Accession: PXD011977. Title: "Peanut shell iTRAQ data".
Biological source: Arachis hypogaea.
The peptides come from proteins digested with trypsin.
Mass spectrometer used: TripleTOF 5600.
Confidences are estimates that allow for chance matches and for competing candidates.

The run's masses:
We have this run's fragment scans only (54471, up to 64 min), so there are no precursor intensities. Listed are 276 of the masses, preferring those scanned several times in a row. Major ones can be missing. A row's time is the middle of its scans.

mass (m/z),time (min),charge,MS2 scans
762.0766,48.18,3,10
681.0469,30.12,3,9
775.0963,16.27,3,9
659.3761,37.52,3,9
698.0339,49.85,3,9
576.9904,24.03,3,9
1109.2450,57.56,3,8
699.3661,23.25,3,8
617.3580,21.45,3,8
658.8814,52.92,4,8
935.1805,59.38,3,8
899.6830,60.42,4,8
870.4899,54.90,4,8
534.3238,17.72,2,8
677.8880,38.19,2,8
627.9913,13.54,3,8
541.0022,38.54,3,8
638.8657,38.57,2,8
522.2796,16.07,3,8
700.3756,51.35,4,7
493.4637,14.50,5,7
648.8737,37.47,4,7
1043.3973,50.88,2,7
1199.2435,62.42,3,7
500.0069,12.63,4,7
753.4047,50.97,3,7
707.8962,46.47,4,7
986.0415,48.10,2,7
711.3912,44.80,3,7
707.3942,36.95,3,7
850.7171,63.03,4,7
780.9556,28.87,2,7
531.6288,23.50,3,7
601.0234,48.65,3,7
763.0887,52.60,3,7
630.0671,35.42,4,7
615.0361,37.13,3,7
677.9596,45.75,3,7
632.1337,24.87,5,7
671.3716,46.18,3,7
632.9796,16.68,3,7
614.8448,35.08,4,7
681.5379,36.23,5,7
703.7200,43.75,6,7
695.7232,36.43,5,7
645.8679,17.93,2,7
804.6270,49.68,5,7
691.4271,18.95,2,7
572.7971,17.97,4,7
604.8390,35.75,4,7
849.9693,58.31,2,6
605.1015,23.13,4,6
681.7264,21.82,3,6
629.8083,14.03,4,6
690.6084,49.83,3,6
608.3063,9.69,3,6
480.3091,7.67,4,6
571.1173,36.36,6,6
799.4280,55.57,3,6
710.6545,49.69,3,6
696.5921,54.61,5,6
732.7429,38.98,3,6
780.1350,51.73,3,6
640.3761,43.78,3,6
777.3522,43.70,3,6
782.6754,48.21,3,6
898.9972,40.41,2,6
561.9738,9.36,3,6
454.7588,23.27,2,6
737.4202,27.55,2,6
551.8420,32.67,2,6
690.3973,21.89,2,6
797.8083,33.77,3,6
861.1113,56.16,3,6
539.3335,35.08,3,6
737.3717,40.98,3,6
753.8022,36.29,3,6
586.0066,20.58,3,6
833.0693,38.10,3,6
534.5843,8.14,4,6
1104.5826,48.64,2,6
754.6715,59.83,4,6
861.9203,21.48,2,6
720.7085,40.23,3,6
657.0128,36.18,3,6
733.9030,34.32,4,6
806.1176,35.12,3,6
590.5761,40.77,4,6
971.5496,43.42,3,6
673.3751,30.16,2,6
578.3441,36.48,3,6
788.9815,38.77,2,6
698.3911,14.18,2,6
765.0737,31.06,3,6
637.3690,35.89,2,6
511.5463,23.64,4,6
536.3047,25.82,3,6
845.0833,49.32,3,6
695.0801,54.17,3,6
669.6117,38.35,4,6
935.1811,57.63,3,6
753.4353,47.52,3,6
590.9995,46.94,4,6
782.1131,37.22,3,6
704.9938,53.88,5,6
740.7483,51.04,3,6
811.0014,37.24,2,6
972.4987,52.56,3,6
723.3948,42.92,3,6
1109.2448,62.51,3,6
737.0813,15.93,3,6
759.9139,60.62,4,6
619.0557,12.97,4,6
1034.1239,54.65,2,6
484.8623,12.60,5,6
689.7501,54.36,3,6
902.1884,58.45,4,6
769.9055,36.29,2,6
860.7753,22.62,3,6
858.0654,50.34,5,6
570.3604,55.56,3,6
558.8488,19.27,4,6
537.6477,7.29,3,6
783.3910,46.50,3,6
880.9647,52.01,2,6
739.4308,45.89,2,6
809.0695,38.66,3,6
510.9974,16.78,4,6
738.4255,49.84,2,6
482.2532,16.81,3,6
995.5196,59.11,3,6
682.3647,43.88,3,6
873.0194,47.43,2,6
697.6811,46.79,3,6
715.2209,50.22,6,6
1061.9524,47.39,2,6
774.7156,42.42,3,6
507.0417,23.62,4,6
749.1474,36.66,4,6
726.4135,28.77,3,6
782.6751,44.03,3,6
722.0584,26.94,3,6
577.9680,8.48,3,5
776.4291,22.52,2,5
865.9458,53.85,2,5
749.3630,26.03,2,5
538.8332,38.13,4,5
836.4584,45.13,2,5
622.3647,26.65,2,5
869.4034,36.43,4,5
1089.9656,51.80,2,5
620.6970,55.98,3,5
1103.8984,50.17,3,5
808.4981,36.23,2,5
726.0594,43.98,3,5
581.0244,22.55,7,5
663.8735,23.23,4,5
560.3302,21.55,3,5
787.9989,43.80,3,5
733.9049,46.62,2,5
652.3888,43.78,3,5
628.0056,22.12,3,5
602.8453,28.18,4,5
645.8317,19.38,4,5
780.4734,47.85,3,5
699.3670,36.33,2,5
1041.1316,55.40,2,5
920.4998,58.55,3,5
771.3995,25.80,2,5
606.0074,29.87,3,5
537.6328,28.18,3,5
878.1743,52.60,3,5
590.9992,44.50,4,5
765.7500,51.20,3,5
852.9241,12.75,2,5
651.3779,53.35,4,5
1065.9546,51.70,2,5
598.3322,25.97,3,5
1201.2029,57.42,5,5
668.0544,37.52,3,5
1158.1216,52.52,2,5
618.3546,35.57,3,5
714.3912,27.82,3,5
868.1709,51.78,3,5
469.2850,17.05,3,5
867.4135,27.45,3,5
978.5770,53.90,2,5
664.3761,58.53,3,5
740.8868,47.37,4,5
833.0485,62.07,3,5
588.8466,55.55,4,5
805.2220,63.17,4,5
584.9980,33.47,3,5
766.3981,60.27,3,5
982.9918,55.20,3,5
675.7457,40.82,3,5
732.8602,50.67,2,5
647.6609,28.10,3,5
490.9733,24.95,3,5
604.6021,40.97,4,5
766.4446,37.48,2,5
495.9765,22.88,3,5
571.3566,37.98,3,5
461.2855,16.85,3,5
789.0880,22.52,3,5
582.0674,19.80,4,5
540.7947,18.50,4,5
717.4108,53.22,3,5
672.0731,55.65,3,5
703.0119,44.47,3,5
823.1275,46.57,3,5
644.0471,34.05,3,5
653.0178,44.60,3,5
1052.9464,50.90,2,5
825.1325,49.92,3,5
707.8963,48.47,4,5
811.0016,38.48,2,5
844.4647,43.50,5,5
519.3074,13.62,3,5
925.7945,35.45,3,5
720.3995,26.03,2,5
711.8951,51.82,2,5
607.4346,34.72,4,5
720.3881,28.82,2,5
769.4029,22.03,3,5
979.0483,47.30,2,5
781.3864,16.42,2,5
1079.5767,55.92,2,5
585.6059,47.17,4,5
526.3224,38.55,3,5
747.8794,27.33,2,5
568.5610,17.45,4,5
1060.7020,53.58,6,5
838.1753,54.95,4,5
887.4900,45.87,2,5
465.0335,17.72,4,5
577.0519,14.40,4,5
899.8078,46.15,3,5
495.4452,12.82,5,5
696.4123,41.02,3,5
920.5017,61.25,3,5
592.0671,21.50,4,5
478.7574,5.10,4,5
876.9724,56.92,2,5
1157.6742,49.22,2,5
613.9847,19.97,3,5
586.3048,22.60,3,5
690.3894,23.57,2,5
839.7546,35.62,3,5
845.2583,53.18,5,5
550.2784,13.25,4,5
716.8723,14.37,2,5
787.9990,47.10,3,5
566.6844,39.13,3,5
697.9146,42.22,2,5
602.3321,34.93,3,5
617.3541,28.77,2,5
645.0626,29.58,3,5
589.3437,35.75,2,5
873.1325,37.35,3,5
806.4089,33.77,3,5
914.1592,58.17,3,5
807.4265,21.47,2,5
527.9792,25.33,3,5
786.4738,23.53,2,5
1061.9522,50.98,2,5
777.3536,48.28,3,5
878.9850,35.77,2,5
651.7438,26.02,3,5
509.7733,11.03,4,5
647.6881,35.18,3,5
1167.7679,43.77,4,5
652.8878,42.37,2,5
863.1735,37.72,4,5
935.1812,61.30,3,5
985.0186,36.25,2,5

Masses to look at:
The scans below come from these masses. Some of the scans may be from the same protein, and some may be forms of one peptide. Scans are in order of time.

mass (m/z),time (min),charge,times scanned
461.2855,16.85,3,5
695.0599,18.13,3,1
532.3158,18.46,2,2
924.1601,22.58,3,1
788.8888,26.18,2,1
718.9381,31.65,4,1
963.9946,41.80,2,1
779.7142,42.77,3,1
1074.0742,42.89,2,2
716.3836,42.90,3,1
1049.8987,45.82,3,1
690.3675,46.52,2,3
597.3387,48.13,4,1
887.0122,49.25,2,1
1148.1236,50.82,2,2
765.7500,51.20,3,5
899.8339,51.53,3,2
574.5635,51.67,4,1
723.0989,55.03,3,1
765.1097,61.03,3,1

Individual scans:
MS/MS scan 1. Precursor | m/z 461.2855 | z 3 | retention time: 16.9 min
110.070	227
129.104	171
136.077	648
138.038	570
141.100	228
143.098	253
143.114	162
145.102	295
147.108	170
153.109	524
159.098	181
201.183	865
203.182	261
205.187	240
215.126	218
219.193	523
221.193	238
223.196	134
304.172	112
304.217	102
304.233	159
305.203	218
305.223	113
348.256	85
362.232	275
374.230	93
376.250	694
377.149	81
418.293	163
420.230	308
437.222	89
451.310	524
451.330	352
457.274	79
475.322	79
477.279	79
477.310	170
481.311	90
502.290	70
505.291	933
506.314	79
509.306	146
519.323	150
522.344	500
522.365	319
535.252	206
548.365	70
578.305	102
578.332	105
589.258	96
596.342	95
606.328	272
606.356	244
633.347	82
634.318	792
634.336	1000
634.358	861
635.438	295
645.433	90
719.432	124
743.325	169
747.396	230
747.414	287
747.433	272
Hits: {"(itraq8)-AEEILAK(itraq8)": "90%", "(itraq8)-AEELIAK(itraq8)": "10%"}
The I/L forms fit the peaks equally well.
Source protein: Cysteine synthase (Ahy_A09g044323, A0A445BK32)
Matched peaks, assuming the first: 348.26 [a1] | 376.25 [b1] | 451.31 [y1] | 505.29 [b2] | 522.37 [y2] | 634.34 [b3] | 635.44 [y3] | 747.41 [b4]

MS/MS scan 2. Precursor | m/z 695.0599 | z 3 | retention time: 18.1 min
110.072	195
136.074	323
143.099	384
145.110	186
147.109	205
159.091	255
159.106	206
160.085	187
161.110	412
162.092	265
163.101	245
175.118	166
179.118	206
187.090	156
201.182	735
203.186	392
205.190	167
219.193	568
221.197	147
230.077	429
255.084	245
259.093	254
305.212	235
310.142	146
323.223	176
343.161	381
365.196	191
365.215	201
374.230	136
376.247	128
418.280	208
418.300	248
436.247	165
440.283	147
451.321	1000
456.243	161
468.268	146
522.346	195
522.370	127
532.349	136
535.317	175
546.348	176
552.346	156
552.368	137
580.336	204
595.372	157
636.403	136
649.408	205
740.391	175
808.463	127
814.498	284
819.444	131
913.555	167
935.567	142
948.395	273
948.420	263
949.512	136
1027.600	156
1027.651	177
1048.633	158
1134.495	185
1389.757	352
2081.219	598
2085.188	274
Hits: none found

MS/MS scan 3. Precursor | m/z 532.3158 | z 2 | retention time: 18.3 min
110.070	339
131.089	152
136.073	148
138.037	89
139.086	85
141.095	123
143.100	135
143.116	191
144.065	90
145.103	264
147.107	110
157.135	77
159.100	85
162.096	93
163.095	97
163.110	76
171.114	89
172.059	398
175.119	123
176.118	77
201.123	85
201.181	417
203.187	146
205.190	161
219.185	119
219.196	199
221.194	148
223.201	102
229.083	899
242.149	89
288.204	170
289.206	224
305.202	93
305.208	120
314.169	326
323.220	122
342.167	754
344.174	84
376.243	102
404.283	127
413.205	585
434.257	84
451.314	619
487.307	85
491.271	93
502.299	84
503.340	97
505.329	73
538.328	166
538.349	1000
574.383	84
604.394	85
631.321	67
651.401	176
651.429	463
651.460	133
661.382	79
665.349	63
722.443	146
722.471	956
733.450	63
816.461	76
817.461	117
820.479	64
Hits: {"(ac)-EGIASLK(itraq8)": "75%", "(ac)-EGIALSK(itraq8)": "15%"}
The order of two neighbouring residues is in doubt.
Source protein: Elongation factor P (Ahy_B04g071471, A0A444ZKS3), if the peptide is right
Matched peaks, assuming the first: 144.07 [a1] | 172.06 [b1] | 229.08 [b2] | 242.15 [internal-GIA] | 314.17 [a3] | 342.17 [b3] | 413.21 [b4] | 451.31 [y1] | 651.43 [y3] | 722.47 [y4]

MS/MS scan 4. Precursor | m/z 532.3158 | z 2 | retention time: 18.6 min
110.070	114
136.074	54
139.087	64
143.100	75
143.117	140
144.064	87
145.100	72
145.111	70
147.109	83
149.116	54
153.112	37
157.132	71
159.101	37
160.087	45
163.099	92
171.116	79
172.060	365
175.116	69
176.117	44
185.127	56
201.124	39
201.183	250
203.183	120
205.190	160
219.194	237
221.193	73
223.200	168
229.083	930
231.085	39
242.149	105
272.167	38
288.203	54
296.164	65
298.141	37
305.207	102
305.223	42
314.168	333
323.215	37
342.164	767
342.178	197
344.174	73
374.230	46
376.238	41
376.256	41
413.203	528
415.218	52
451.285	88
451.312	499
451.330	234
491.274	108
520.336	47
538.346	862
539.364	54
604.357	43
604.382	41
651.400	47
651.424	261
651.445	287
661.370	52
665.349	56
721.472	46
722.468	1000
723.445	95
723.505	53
Hits: {"(ac)-EGIALSK(itraq8)": "55%", "(ac)-EGIASLK(itraq8)": "20%"}
The order of two neighbouring residues is in doubt.
Matched peaks, assuming the first: 144.06 [a1] | 157.13 [internal-IA-CO] | 172.06 [b1] | 185.13 [internal-IA] | 201.12 [internal-LS] | 229.08 [b2] | 242.15 [internal-GIA] | 314.17 [a3] | 342.16 [b3] | 413.20 [b4] | 451.31 [y1] | 520.34 [y2-H2O] | 538.35 [y2] | 651.42 [y3] | 722.47 [y4]

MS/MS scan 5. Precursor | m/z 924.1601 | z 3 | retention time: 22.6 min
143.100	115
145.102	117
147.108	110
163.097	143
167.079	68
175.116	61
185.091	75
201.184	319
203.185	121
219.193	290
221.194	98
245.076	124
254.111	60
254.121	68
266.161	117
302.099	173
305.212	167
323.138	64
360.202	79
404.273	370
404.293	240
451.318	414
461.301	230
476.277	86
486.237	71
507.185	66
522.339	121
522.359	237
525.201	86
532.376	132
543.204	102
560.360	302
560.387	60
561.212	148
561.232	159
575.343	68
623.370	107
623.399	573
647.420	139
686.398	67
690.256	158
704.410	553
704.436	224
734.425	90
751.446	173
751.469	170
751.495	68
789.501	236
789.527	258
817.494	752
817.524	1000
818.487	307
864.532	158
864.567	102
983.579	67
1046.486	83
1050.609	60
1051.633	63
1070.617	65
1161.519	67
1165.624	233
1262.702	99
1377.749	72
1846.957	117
Hits: {"(itraq8)-VGVSGLPSSSSDEVDGELQTAK(itraq8)": "99%"}
Source protein: Uncharacterized protein (Ahy_A06g028755, A0A445CRR2)
Matched peaks: 302.10 [internal-DGE] | 305.21 [intact tag] | 404.27 [b1] | 451.32 [y1] | 461.30 [b2] | 522.36 [y2] | 532.38 [a3] | 561.21 [internal-PSSSSD] | 623.40 [y3] | 704.44 [b5] | 734.43 [y4-NH3] | 751.47 [y4] | 817.49 [b6] | 864.53 [y5] | 983.58 [b8-H2O] | 1050.61 [y7] | 1070.62 [b9-H2O] | 1165.62 [y8] | 1262.70 [b11]

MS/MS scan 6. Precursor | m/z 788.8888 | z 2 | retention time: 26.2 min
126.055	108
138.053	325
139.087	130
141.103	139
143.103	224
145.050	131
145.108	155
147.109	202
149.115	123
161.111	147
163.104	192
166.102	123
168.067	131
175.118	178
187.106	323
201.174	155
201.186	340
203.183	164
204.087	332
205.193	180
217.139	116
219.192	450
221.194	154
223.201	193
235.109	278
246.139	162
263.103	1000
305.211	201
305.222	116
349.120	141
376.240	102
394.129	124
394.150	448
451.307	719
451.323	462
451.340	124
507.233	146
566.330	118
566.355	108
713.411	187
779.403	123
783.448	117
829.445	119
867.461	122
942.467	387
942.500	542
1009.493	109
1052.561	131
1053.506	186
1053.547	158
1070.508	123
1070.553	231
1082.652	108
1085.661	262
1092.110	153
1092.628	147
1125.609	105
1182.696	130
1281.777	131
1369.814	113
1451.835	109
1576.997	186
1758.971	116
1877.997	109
Hits: {"DFMIQGGDFDK(itraq8)": "99%"}
Source protein: peptidylprolyl isomerase (Ahy_A09g041695, A0A445BDL3)
Matched peaks: 235.11 [a2] | 263.10 [b2] | 394.15 [b3] | 451.32 [y1] | 507.23 [b4] | 566.36 [y2] | 713.41 [y3] | 867.46 [y5-H2O] | 942.47 [y6] | 1052.56 [y7-H2O] | 1053.51 [y7-NH3] | 1070.55 [y7]

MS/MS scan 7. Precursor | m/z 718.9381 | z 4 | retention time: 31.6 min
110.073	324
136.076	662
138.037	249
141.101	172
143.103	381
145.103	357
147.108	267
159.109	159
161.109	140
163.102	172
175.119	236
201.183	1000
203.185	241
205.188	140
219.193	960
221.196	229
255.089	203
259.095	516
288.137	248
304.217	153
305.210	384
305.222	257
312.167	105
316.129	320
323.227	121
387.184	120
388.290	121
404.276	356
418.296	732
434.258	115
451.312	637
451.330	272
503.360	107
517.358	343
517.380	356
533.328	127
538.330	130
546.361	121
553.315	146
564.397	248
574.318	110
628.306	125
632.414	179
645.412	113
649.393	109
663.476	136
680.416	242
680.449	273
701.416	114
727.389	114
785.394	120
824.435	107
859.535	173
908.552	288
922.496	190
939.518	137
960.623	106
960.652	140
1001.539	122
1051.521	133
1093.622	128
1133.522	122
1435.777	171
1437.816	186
Hits: {"(itraq8)-LVYLDNAATSQK(itraq8)PTVVLK(itraq8)": "90%"}
Source protein: cysteine desulfurase (Ahy_A02g009109, A0A445EFU9)
Matched peaks: 136.08 [Imm-Y] | 305.21 [intact tag] | 418.30 [b1] | 451.31 [y1] | 517.36 [b2] | 564.40 [y2] | 663.48 [y3] | 680.42 [b3] | 908.55 [b5] | 960.65 [y6] | 1093.62 [b7]

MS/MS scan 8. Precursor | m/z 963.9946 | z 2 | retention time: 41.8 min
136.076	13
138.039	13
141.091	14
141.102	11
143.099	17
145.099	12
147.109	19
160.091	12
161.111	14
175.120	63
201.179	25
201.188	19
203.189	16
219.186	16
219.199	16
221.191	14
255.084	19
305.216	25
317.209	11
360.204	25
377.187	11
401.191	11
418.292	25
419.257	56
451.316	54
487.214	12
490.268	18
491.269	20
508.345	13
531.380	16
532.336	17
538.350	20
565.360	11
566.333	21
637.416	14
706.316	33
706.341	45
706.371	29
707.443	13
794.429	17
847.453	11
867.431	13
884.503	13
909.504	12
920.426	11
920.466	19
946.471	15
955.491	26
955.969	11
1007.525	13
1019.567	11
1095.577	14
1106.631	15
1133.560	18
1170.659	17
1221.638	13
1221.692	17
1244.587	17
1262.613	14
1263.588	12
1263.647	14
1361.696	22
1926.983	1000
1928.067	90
Hits: {"(itraq8)-NFVENVVDSELSDR": "90%"}
Source protein: Cytochrome P450 (Ahy_A06g026365, A0A445CKA7)
Matched peaks: 175.12 [y1] | 305.22 [intact tag] | 377.19 [y3] | 419.26 [b1] | 490.27 [y4] | 566.33 [b2] | 706.34 [y6] | 794.43 [b4] | 920.43 [y8] | 955.49 [p-NH3 2+] | 1106.63 [b7] | 1133.56 [y10] | 1221.64 [b8] | 1244.59 [y11-H2O] | 1262.61 [y11] | 1926.98 [p]

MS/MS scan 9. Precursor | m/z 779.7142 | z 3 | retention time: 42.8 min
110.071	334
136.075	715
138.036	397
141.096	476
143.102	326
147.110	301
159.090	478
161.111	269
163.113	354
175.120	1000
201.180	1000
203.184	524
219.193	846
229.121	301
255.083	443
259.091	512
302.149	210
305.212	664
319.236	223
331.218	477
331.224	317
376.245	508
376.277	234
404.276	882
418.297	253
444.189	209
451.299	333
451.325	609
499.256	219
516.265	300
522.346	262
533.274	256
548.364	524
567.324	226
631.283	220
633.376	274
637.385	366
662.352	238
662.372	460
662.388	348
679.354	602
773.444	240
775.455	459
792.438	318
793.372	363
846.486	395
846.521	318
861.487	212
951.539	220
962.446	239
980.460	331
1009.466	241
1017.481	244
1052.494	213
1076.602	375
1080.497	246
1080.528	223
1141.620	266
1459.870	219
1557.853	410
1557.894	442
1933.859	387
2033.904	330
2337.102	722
Hits: {"(itraq8)-VC(cam)DIC(cam)GAFLSVYDSDRR": "90%"}
Source protein: RNA-binding protein Luc7-like 2 (Ahy_A04g018005, A0A445DCL9)
Matched peaks: 136.08 [Imm-Y] | 175.12 [y1] | 305.21 [intact tag] | 331.22 [y2] | 376.28 [a1] | 404.28 [b1] | 533.27 [y4] | 631.28 [y5-NH3] | 792.44 [b4] | 793.37 [y6-H2O] | 980.46 [y8-NH3] | 1009.47 [b6] | 1080.50 [b7] | 1933.86 [y16] | 2337.10 [p]

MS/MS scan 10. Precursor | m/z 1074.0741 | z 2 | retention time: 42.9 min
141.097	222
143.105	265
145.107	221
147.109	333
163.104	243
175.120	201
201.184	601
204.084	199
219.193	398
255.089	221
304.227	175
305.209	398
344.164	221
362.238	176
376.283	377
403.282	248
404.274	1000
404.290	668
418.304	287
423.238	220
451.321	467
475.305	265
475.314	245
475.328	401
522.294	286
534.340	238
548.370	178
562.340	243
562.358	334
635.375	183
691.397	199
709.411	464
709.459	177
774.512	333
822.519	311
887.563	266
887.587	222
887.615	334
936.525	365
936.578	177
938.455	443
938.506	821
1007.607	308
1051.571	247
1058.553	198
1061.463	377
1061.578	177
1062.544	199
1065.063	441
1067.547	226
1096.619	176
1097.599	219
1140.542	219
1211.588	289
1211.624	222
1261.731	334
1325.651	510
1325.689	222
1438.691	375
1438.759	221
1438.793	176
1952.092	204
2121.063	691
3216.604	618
Hits: {"(itraq8)-VASFINASDSSEIVFTR": "99%"}
Source protein: cysteine desulfurase (Ahy_A02g009109, A0A445EFU9)
Matched peaks: 175.12 [y1] | 376.28 [a1] | 404.27 [b1] | 423.24 [y3] | 475.31 [b2] | 522.29 [y4] | 562.36 [b3] | 691.40 [b4-H2O] | 709.41 [b4] | 822.52 [b5] | 938.51 [y8] | 1065.06 [p-H2O 2+] | 1140.54 [y10] | 1211.59 [y11] | 1325.65 [y12] | 1438.69 [y13]

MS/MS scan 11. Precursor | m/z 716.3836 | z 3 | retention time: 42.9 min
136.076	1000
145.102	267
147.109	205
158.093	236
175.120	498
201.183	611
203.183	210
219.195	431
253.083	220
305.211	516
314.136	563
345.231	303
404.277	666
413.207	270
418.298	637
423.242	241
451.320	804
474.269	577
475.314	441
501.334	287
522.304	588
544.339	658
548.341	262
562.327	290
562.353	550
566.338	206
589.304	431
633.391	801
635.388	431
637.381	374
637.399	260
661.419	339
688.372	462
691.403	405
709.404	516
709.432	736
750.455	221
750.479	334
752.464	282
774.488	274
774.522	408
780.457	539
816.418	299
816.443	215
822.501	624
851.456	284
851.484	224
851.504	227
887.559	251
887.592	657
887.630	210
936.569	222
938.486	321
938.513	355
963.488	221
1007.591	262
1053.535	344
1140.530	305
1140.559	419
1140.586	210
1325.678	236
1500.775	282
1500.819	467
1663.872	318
Same neutral mass as scan 10, in a different charge state and at about the same time. Recurring here: scan 10's b2, b3, b5, y1, y3, y4, y8 and y10.
Hits: {"(itraq8)-VASFINASDSSEIVFTR": "99%"}
Source protein: cysteine desulfurase (Ahy_A02g009109, A0A445EFU9)
Matched peaks: 158.09 [y1-NH3] | 175.12 [y1] | 305.21 [intact tag] | 404.28 [b1] | 423.24 [y3] | 475.31 [b2] | 522.30 [y4] | 544.34 [b3-H2O] | 562.35 [b3] | 635.39 [y5] | 691.40 [b4-H2O] | 709.43 [b4] | 822.50 [b5] | 851.46 [y7] | 938.49 [y8] | 1007.59 [b7] | 1053.54 [y9] | 1140.56 [y10]

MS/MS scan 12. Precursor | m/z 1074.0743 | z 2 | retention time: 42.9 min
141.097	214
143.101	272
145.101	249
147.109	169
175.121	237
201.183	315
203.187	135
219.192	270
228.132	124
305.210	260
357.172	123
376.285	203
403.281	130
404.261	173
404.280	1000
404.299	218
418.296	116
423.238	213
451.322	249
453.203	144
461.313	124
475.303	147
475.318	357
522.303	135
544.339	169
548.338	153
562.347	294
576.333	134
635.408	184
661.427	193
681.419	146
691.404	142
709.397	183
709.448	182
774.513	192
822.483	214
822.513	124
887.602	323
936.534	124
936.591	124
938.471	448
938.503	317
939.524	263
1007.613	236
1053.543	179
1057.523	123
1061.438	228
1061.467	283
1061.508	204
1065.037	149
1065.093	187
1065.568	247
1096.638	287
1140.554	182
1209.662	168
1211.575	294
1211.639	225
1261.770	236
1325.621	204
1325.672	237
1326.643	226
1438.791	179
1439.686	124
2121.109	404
Same precursor as scan 10 and at about the same time. The peaks in common include that scan's b5, y1, y3, y4, y8, y10, y11 and y12.
Hits: {"(itraq8)-VASFINASDSSEIVFTR": "99%"}
Source protein: cysteine desulfurase (Ahy_A02g009109, A0A445EFU9)
Matched peaks: 175.12 [y1] | 305.21 [intact tag] | 376.29 [a1] | 404.28 [b1] | 423.24 [y3] | 475.32 [b2] | 522.30 [y4] | 544.34 [b3-H2O] | 562.35 [b3] | 691.40 [b4-H2O] | 822.51 [b5] | 936.53 [b6] | 938.50 [y8] | 1065.57 [p-NH3 2+] | 1140.55 [y10] | 1209.66 [b9] | 1211.58 [y11] | 1325.62 [y12]

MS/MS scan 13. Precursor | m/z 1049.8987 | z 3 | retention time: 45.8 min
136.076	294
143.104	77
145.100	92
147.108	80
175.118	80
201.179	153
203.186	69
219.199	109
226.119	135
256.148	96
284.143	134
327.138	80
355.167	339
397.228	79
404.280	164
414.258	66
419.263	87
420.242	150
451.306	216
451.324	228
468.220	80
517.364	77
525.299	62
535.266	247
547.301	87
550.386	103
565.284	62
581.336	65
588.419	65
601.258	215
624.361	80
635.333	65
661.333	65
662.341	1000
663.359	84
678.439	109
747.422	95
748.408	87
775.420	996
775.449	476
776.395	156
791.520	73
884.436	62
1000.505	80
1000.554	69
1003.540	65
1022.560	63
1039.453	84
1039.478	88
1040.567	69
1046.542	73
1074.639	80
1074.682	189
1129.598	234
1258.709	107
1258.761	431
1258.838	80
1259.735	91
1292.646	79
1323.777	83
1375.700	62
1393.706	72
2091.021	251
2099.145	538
Hits: {"(itraq8)-NQDIPQEYTYYGIPSPWLQVK(itraq8)": "99%"}
Source protein: AP-2 complex subunit alpha (Ahy_B03g068611, A0A445AA84)
Matched peaks: 136.08 [Imm-Y] | 226.12 [internal-PQ] | 256.15 [internal-PW-CO] | 284.14 [internal-PW] | 327.14 [internal-YY] | 355.17 [internal-PQE] | 397.23 [internal-PWL] | 419.26 [b1] | 451.32 [y1] | 550.39 [y2] | 624.36 [internal-PWLQV] | 662.34 [b3] | 678.44 [y3] | 775.42 [b4] | 791.52 [y4] | 1000.55 [b6] | 1074.68 [y6] | 1129.60 [b7] | 1258.76 [y8] | 1292.65 [b8] | 1375.70 [b9-H2O] | 1393.71 [b9]

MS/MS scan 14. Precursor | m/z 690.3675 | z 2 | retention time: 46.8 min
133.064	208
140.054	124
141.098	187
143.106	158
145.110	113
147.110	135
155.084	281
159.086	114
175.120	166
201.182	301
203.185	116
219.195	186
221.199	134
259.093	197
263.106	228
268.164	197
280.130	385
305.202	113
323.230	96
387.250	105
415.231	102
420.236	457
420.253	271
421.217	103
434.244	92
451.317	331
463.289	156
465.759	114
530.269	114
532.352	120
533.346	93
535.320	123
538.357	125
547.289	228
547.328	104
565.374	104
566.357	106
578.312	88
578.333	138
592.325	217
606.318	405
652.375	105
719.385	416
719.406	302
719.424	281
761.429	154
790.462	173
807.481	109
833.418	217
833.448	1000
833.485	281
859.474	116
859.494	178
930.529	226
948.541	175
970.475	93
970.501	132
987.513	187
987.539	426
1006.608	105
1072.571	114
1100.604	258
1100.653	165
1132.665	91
Hits: {"(itraq8)-DWLNPGLFN": "99%"}
Source protein: MPN domain-containing protein (Ahy_A07g031131, A0A445C2Z7)
Matched peaks: 263.11 [y2-NH3] | 268.16 [internal-PGL] | 280.13 [y2] | 415.23 [internal-PGLF] | 420.24 [b1] | 530.27 [y5-NH3] | 547.29 [y5] | 578.33 [a2] | 606.32 [b2] | 719.41 [b3] | 833.45 [b4] | 970.50 [b6-NH3] | 987.51 [b6] | 1100.60 [b7]

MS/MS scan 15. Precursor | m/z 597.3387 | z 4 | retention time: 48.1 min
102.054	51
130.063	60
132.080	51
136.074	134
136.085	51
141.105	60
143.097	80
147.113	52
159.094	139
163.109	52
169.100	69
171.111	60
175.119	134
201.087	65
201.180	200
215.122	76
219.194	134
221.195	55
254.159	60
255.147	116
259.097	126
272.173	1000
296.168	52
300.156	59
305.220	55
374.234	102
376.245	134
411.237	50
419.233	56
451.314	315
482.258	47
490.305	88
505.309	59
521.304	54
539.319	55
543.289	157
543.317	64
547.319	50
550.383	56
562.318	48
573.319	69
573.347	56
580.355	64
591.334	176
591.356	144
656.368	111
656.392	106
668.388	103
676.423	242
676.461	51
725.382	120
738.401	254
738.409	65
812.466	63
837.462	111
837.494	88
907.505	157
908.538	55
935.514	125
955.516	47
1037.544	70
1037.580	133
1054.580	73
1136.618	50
Hits: {"(itraq8)-SFEGPLFFPALEAPQK(itraq8)": "90%"}
Source protein: YTH domain-containing family protein (Ahy_Scaffold6g108013, A0A444WP46)
Matched peaks: 102.05 [Imm-E] | 374.23 [y4 2+] | 451.31 [y1] | 521.30 [b2-H2O] | 539.32 [b2] | 676.42 [y3] | 725.38 [b4] | 935.51 [b6]
Probable co-eluting peptide: (itraq8)-ANTFVAEVLGVDPR (3+, m/z 598.00): 175.12 [y1] | 272.17 [y2] | 543.29 [y5] | 591.33 [b3] | 656.37 [y6] | 738.41 [b4] | 955.52 [y9] | 1054.58 [y10] | 1136.62 [b8]

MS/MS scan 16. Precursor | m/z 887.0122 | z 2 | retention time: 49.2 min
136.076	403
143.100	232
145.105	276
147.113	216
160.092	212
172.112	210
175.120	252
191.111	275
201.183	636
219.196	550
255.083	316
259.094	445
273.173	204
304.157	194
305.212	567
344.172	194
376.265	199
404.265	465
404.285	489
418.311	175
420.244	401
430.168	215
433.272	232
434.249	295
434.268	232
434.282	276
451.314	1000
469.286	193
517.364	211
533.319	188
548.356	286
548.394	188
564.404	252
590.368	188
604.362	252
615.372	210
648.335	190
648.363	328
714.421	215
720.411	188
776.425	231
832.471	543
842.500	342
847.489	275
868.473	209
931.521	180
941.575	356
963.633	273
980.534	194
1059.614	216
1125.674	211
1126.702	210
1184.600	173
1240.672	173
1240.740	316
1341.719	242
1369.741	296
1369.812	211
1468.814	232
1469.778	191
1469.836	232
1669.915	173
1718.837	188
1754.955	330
Hits: {"(itraq8)-VEDAIVQVLAQQR": "99%"}
Source protein: peptidylprolyl isomerase (Ahy_A09g041695, A0A445BDL3)
Matched peaks: 175.12 [y1] | 305.21 [intact tag] | 404.29 [b1] | 533.32 [b2] | 648.36 [b3] | 714.42 [y6] | 832.47 [b5] | 842.50 [y7] | 1059.61 [b7] | 1125.67 [y10] | 1369.74 [y12]

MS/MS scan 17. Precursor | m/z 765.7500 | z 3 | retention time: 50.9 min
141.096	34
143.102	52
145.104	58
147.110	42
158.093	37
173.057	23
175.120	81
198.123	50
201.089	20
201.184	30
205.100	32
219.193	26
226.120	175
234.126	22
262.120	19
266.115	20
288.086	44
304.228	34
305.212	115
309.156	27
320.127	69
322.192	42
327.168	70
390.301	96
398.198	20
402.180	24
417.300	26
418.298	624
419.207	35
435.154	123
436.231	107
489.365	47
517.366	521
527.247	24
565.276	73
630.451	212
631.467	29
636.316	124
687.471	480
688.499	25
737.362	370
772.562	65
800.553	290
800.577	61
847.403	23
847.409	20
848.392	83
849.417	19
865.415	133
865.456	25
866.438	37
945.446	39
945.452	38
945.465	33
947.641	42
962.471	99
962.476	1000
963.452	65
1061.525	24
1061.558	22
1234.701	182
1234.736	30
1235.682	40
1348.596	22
Hits: {"(itraq8)-IVIGLFGDDVPQTAENFR": "99%"}
Source protein: peptidylprolyl isomerase (Ahy_A09g041695, A0A445BDL3)
Matched peaks: 158.09 [y1-NH3] | 173.06 [internal-GD] | 175.12 [y1] | 198.12 [internal-PQ-CO] | 201.09 [internal-AE] | 205.10 [internal-FG] | 226.12 [internal-PQ] | 234.13 [internal-NF-CO] | 262.12 [internal-NF] | 288.09 [internal-GDD] | 305.21 [intact tag] | 309.16 [internal-PQT-H2O] | 320.13 [internal-FGD] | 322.19 [y2] | 327.17 [internal-PQT] | 390.30 [a1] | 418.30 [b1] | 419.21 [y3-NH3] | 435.15 [internal-FGDD] | 436.23 [y3] | 489.37 [a2] | 517.37 [b2] | 527.25 [internal-PQTAE] | 565.28 [y4] | 630.45 [b3] | 636.32 [y5] | 687.47 [b4] | 737.36 [y6] | 772.56 [a5] | 800.55 [b5] | 847.40 [y7-H2O] | 848.39 [y7-NH3] | 865.42 [y7] | 945.45 [y8-NH3] | 947.64 [b6] | 962.47 [y8] | 1061.53 [y9] | 1234.70 [b9] | 1348.60 [y12]

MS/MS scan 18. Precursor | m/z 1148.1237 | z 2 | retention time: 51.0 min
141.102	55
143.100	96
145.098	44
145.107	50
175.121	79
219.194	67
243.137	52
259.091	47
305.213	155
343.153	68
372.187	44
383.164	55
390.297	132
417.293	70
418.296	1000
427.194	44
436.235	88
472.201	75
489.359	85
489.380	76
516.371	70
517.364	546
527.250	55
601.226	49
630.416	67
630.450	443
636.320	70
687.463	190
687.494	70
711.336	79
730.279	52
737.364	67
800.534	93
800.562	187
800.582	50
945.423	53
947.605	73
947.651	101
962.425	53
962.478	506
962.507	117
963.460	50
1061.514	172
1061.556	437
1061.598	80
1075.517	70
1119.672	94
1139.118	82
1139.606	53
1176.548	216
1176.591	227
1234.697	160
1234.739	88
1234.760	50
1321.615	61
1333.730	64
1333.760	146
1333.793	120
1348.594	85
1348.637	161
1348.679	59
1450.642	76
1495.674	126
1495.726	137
Same neutral mass as scan 17, in a different charge state and at about the same time. The peaks in common include scan 17's b5, b9, y1, y3, y5, y6, y8 and y12.
Hits: {"(itraq8)-IVIGLFGDDVPQTAENFR": "99%"}
Source protein: peptidylprolyl isomerase (Ahy_A09g041695, A0A445BDL3)
Matched peaks: 175.12 [y1] | 305.21 [intact tag] | 390.30 [a1] | 418.30 [b1] | 436.24 [y3] | 517.36 [b2] | 630.45 [b3] | 636.32 [y5] | 687.46 [b4] | 737.36 [y6] | 800.56 [b5] | 947.61 [b6] | 962.48 [y8] | 1061.56 [y9] | 1119.67 [b8] | 1139.12 [p-H2O 2+] | 1139.61 [p-NH3 2+] | 1176.55 [y10] | 1234.70 [b9] | 1333.76 [b10] | 1348.59 [y12] | 1495.67 [y13]

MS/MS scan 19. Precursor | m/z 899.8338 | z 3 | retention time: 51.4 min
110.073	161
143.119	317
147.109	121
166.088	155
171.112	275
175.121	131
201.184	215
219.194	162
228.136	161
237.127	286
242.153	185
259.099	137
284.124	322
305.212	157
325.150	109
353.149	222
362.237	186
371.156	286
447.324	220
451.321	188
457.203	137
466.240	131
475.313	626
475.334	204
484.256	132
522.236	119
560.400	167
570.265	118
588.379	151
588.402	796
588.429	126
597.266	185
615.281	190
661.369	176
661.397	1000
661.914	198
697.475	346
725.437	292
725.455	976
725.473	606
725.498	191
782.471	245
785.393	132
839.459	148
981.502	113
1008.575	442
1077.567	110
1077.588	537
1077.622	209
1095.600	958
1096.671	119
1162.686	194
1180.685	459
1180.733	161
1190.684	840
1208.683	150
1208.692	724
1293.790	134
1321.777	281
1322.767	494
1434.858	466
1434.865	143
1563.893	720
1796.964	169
Hits: {"(itraq8)-GLIHPGESILIEPTSGNTGIGLAF": "99%"}
Source protein: Cysteine synthase (Ahy_A09g044323, A0A445BK32)
Matched peaks: 110.07 [Imm-H] | 143.12 [internal-GI-CO] | 166.09 [y1] | 171.11 [internal-GI] | 228.14 [internal-GIG] | 237.13 [y2] | 284.12 [internal-PGE] | 305.21 [intact tag] | 362.24 [b1] | 371.16 [internal-PGES] | 447.32 [a2] | 457.20 [internal-PTSGN] | 475.31 [b2] | 560.40 [a3] | 588.40 [b3] | 661.40 [b10 2+] | 725.46 [b4] | 782.47 [b12 2+] | 1008.58 [b7] | 1077.59 [b8-H2O] | 1095.60 [b8] | 1190.68 [b9-H2O] | 1208.69 [b9] | 1293.79 [a10] | 1321.78 [b10] | 1434.87 [b11] | 1563.89 [b12]

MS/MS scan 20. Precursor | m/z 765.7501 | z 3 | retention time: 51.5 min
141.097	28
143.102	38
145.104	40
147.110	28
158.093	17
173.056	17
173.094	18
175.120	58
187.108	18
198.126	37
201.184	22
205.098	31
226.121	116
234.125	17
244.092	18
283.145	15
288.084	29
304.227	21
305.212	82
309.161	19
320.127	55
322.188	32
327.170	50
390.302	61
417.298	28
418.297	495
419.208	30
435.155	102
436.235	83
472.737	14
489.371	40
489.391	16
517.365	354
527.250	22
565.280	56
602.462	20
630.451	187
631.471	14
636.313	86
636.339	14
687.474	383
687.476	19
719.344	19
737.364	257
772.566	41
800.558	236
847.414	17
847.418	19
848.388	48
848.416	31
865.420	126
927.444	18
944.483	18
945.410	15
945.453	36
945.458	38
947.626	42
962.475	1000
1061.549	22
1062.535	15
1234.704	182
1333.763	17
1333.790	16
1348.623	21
Same precursor as scan 17. Shared peaks include scan 17's y3, y4, y5, y6, y7, y8, y9 and y12.
Hits: {"(itraq8)-IVIGLFGDDVPQTAENFR": "99%"}
Source protein: peptidylprolyl isomerase (Ahy_A09g041695, A0A445BDL3)
Matched peaks: 158.09 [y1-NH3] | 173.06 [internal-GD] | 173.09 [internal-TA] | 175.12 [y1] | 198.13 [internal-PQ-CO] | 205.10 [internal-FG] | 226.12 [internal-PQ] | 244.09 [internal-EN] | 283.15 [y4 2+] | 288.08 [internal-GDD] | 305.21 [intact tag] | 320.13 [internal-FGD] | 322.19 [y2] | 327.17 [internal-PQT] | 390.30 [a1] | 418.30 [b1] | 419.21 [y3-NH3] | 435.16 [internal-FGDD] | 436.24 [y3] | 472.74 [y8-H2O 2+] | 489.37 [a2] | 517.37 [b2] | 527.25 [internal-PQTAE] | 565.28 [y4] | 602.46 [a3] | 630.45 [b3] | 636.31 [y5] | 687.47 [b4] | 719.34 [y6-H2O] | 737.36 [y6] | 772.57 [a5] | 800.56 [b5] | 847.41 [y7-H2O] | 848.39 [y7-NH3] | 865.42 [y7] | 945.45 [y8-NH3] | 947.63 [b6] | 962.48 [y8] | 1061.55 [y9] | 1234.70 [b9] | 1333.76 [b10] | 1348.62 [y12]

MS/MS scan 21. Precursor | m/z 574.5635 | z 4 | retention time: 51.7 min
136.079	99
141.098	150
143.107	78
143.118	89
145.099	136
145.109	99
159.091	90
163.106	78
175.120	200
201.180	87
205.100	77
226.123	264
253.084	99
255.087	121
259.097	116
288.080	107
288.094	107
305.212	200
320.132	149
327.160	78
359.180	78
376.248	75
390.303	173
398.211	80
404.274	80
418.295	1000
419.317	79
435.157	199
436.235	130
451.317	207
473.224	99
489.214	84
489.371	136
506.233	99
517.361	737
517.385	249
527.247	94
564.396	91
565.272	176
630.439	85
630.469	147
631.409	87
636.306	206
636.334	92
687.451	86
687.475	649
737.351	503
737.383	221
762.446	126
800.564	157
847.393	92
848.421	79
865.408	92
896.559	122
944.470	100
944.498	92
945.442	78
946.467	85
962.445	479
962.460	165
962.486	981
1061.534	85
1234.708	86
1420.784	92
The same neutral mass as scan 17, in a different charge state. Shared peaks include scan 17's y1, y3, y4, y5, y6, y7, y8 and y9.
Hits: {"(itraq8)-IVIGLFGDDVPQTAENFR": "99%"}
Source protein: peptidylprolyl isomerase (Ahy_A09g041695, A0A445BDL3)
Matched peaks: 175.12 [y1] | 288.08 [internal-GDD] | 305.21 [intact tag] | 390.30 [a1] | 418.30 [b1] | 436.24 [y3] | 473.22 [y8-NH3 2+] | 489.37 [a2] | 517.36 [b2] | 527.25 [internal-PQTAE] | 565.27 [y4] | 630.44 [b3] | 636.31 [y5] | 687.48 [b4] | 737.35 [y6] | 800.56 [b5] | 847.39 [y7-H2O] | 865.41 [y7] | 944.47 [y8-H2O] | 945.44 [y8-NH3] | 962.46 [y8] | 1061.53 [y9] | 1234.71 [b9]

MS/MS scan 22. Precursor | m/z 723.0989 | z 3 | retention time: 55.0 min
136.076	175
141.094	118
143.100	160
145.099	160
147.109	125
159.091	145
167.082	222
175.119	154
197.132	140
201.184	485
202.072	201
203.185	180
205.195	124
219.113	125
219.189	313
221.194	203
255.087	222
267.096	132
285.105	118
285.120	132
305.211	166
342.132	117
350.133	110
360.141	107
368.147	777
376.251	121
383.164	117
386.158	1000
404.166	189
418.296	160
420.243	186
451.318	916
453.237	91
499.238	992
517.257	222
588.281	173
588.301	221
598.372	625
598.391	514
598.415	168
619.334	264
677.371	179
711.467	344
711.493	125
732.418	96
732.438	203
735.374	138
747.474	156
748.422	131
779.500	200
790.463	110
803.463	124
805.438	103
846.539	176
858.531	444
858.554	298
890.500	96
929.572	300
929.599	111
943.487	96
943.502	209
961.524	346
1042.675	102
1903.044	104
Hits: {"(itraq8)-DQALASALAEITNLK(itraq8) via the M+1 peak": "99%"}
Source protein: Uncharacterized protein (Ahy_A06g028755, A0A445CRR2)
Matched peaks: 305.21 [intact tag] | 420.24 [b1] | 451.32 [y1] | 619.33 [b3] | 732.42 [b4] | 779.50 [y4] | 803.46 [b5] | 890.50 [b6] | 943.50 [b7-H2O] | 961.52 [b7]

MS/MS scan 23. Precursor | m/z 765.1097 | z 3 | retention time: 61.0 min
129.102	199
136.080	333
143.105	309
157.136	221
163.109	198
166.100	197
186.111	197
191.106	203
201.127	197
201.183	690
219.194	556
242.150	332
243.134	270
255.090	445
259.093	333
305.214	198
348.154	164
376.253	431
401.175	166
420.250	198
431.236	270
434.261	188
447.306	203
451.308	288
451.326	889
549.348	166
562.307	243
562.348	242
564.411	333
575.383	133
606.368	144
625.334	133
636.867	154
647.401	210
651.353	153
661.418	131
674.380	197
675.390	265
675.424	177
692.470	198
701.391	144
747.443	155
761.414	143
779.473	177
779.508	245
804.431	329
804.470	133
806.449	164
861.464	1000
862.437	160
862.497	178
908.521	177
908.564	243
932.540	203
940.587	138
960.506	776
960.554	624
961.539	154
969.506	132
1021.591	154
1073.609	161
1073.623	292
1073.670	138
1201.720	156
Hits: {"(itraq8)-AADLEGVIQAIESQLK(itraq8)": "99%"}
Source protein: Uncharacterized protein (Ahy_A06g028755, A0A445CRR2)
Matched peaks: 305.21 [intact tag] | 376.25 [b1] | 451.33 [y1] | 562.31 [b3] | 564.41 [y2] | 647.40 [a4] | 675.39 [b4] | 675.42 [y3-NH3] | 692.47 [y3] | 779.51 [y4] | 804.43 [b5] | 861.46 [b6] | 908.52 [y5] | 1073.61 [b8]

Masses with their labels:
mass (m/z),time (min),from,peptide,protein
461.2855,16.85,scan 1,(itraq8)-AEEILAK(itraq8),Cysteine synthase (A0A445BK32)
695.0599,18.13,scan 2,unassigned,-
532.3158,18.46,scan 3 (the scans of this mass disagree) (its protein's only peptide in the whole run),(ac)-EGIASLK(itraq8) (uncertain),"Elongation factor P (A0A444ZKS3), if the peptide is right (rests on one peptide)"
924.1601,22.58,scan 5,(itraq8)-VGVSGLPSSSSDEVDGELQTAK(itraq8),Uncharacterized protein (A0A445CRR2)
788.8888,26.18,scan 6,DFMIQGGDFDK(itraq8),peptidylprolyl isomerase (A0A445BDL3)
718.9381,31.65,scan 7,(itraq8)-LVYLDNAATSQK(itraq8)PTVVLK(itraq8),cysteine desulfurase (A0A445EFU9)
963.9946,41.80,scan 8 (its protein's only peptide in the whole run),(itraq8)-NFVENVVDSELSDR,Cytochrome P450 (A0A445CKA7) (rests on one peptide)
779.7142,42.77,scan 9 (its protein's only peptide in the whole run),(itraq8)-VC(cam)DIC(cam)GAFLSVYDSDRR,RNA-binding protein Luc7-like 2 (A0A445DCL9) (rests on one peptide)
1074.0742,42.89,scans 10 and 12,(itraq8)-VASFINASDSSEIVFTR,cysteine desulfurase (A0A445EFU9)
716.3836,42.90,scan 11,(itraq8)-VASFINASDSSEIVFTR,cysteine desulfurase (A0A445EFU9)
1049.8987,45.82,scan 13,(itraq8)-NQDIPQEYTYYGIPSPWLQVK(itraq8),AP-2 complex subunit alpha (A0A445AA84)
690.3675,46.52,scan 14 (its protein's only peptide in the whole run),(itraq8)-DWLNPGLFN,MPN domain-containing protein (A0A445C2Z7) (rests on one peptide)
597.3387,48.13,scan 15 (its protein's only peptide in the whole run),(itraq8)-SFEGPLFFPALEAPQK(itraq8),YTH domain-containing family protein (A0A444WP46) (rests on one peptide)
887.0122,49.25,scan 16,(itraq8)-VEDAIVQVLAQQR,peptidylprolyl isomerase (A0A445BDL3)
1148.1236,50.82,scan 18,(itraq8)-IVIGLFGDDVPQTAENFR,peptidylprolyl isomerase (A0A445BDL3)
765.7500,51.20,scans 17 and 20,(itraq8)-IVIGLFGDDVPQTAENFR,peptidylprolyl isomerase (A0A445BDL3)
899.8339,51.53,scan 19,(itraq8)-GLIHPGESILIEPTSGNTGIGLAF,Cysteine synthase (A0A445BK32)
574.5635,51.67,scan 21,(itraq8)-IVIGLFGDDVPQTAENFR,peptidylprolyl isomerase (A0A445BDL3)
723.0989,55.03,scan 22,(itraq8)-DQALASALAEITNLK(itraq8) via the M+1 peak,Uncharacterized protein (A0A445CRR2)
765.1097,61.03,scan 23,(itraq8)-AADLEGVIQAIESQLK(itraq8),Uncharacterized protein (A0A445CRR2)

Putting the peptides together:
- Scans 1 and 19: 2 peptides of Cysteine synthase (Ahy_A09g044323, A0A445BK32). These scans cover residues 64-87 and 135-141 of its 325 residues.
- Scans 5, 22 and 23: 3 peptides of Uncharacterized protein (Ahy_A06g028755, A0A445CRR2). These scans cover residues 299-314, 932-953 and 1038-1052 of its 2067 residues.
- Scans 6, 16, 17, 18, 20 and 21: 3 peptides of peptidylprolyl isomerase (Ahy_A09g041695, A0A445BDL3). These scans cover residues 366-378, 576-593 and 615-625 of its 967 residues.
- Scans 7, 10, 11 and 12: 2 peptides of cysteine desulfurase (Ahy_A02g009109, A0A445EFU9). These scans cover residues 141-158 and 196-212 of its 534 residues.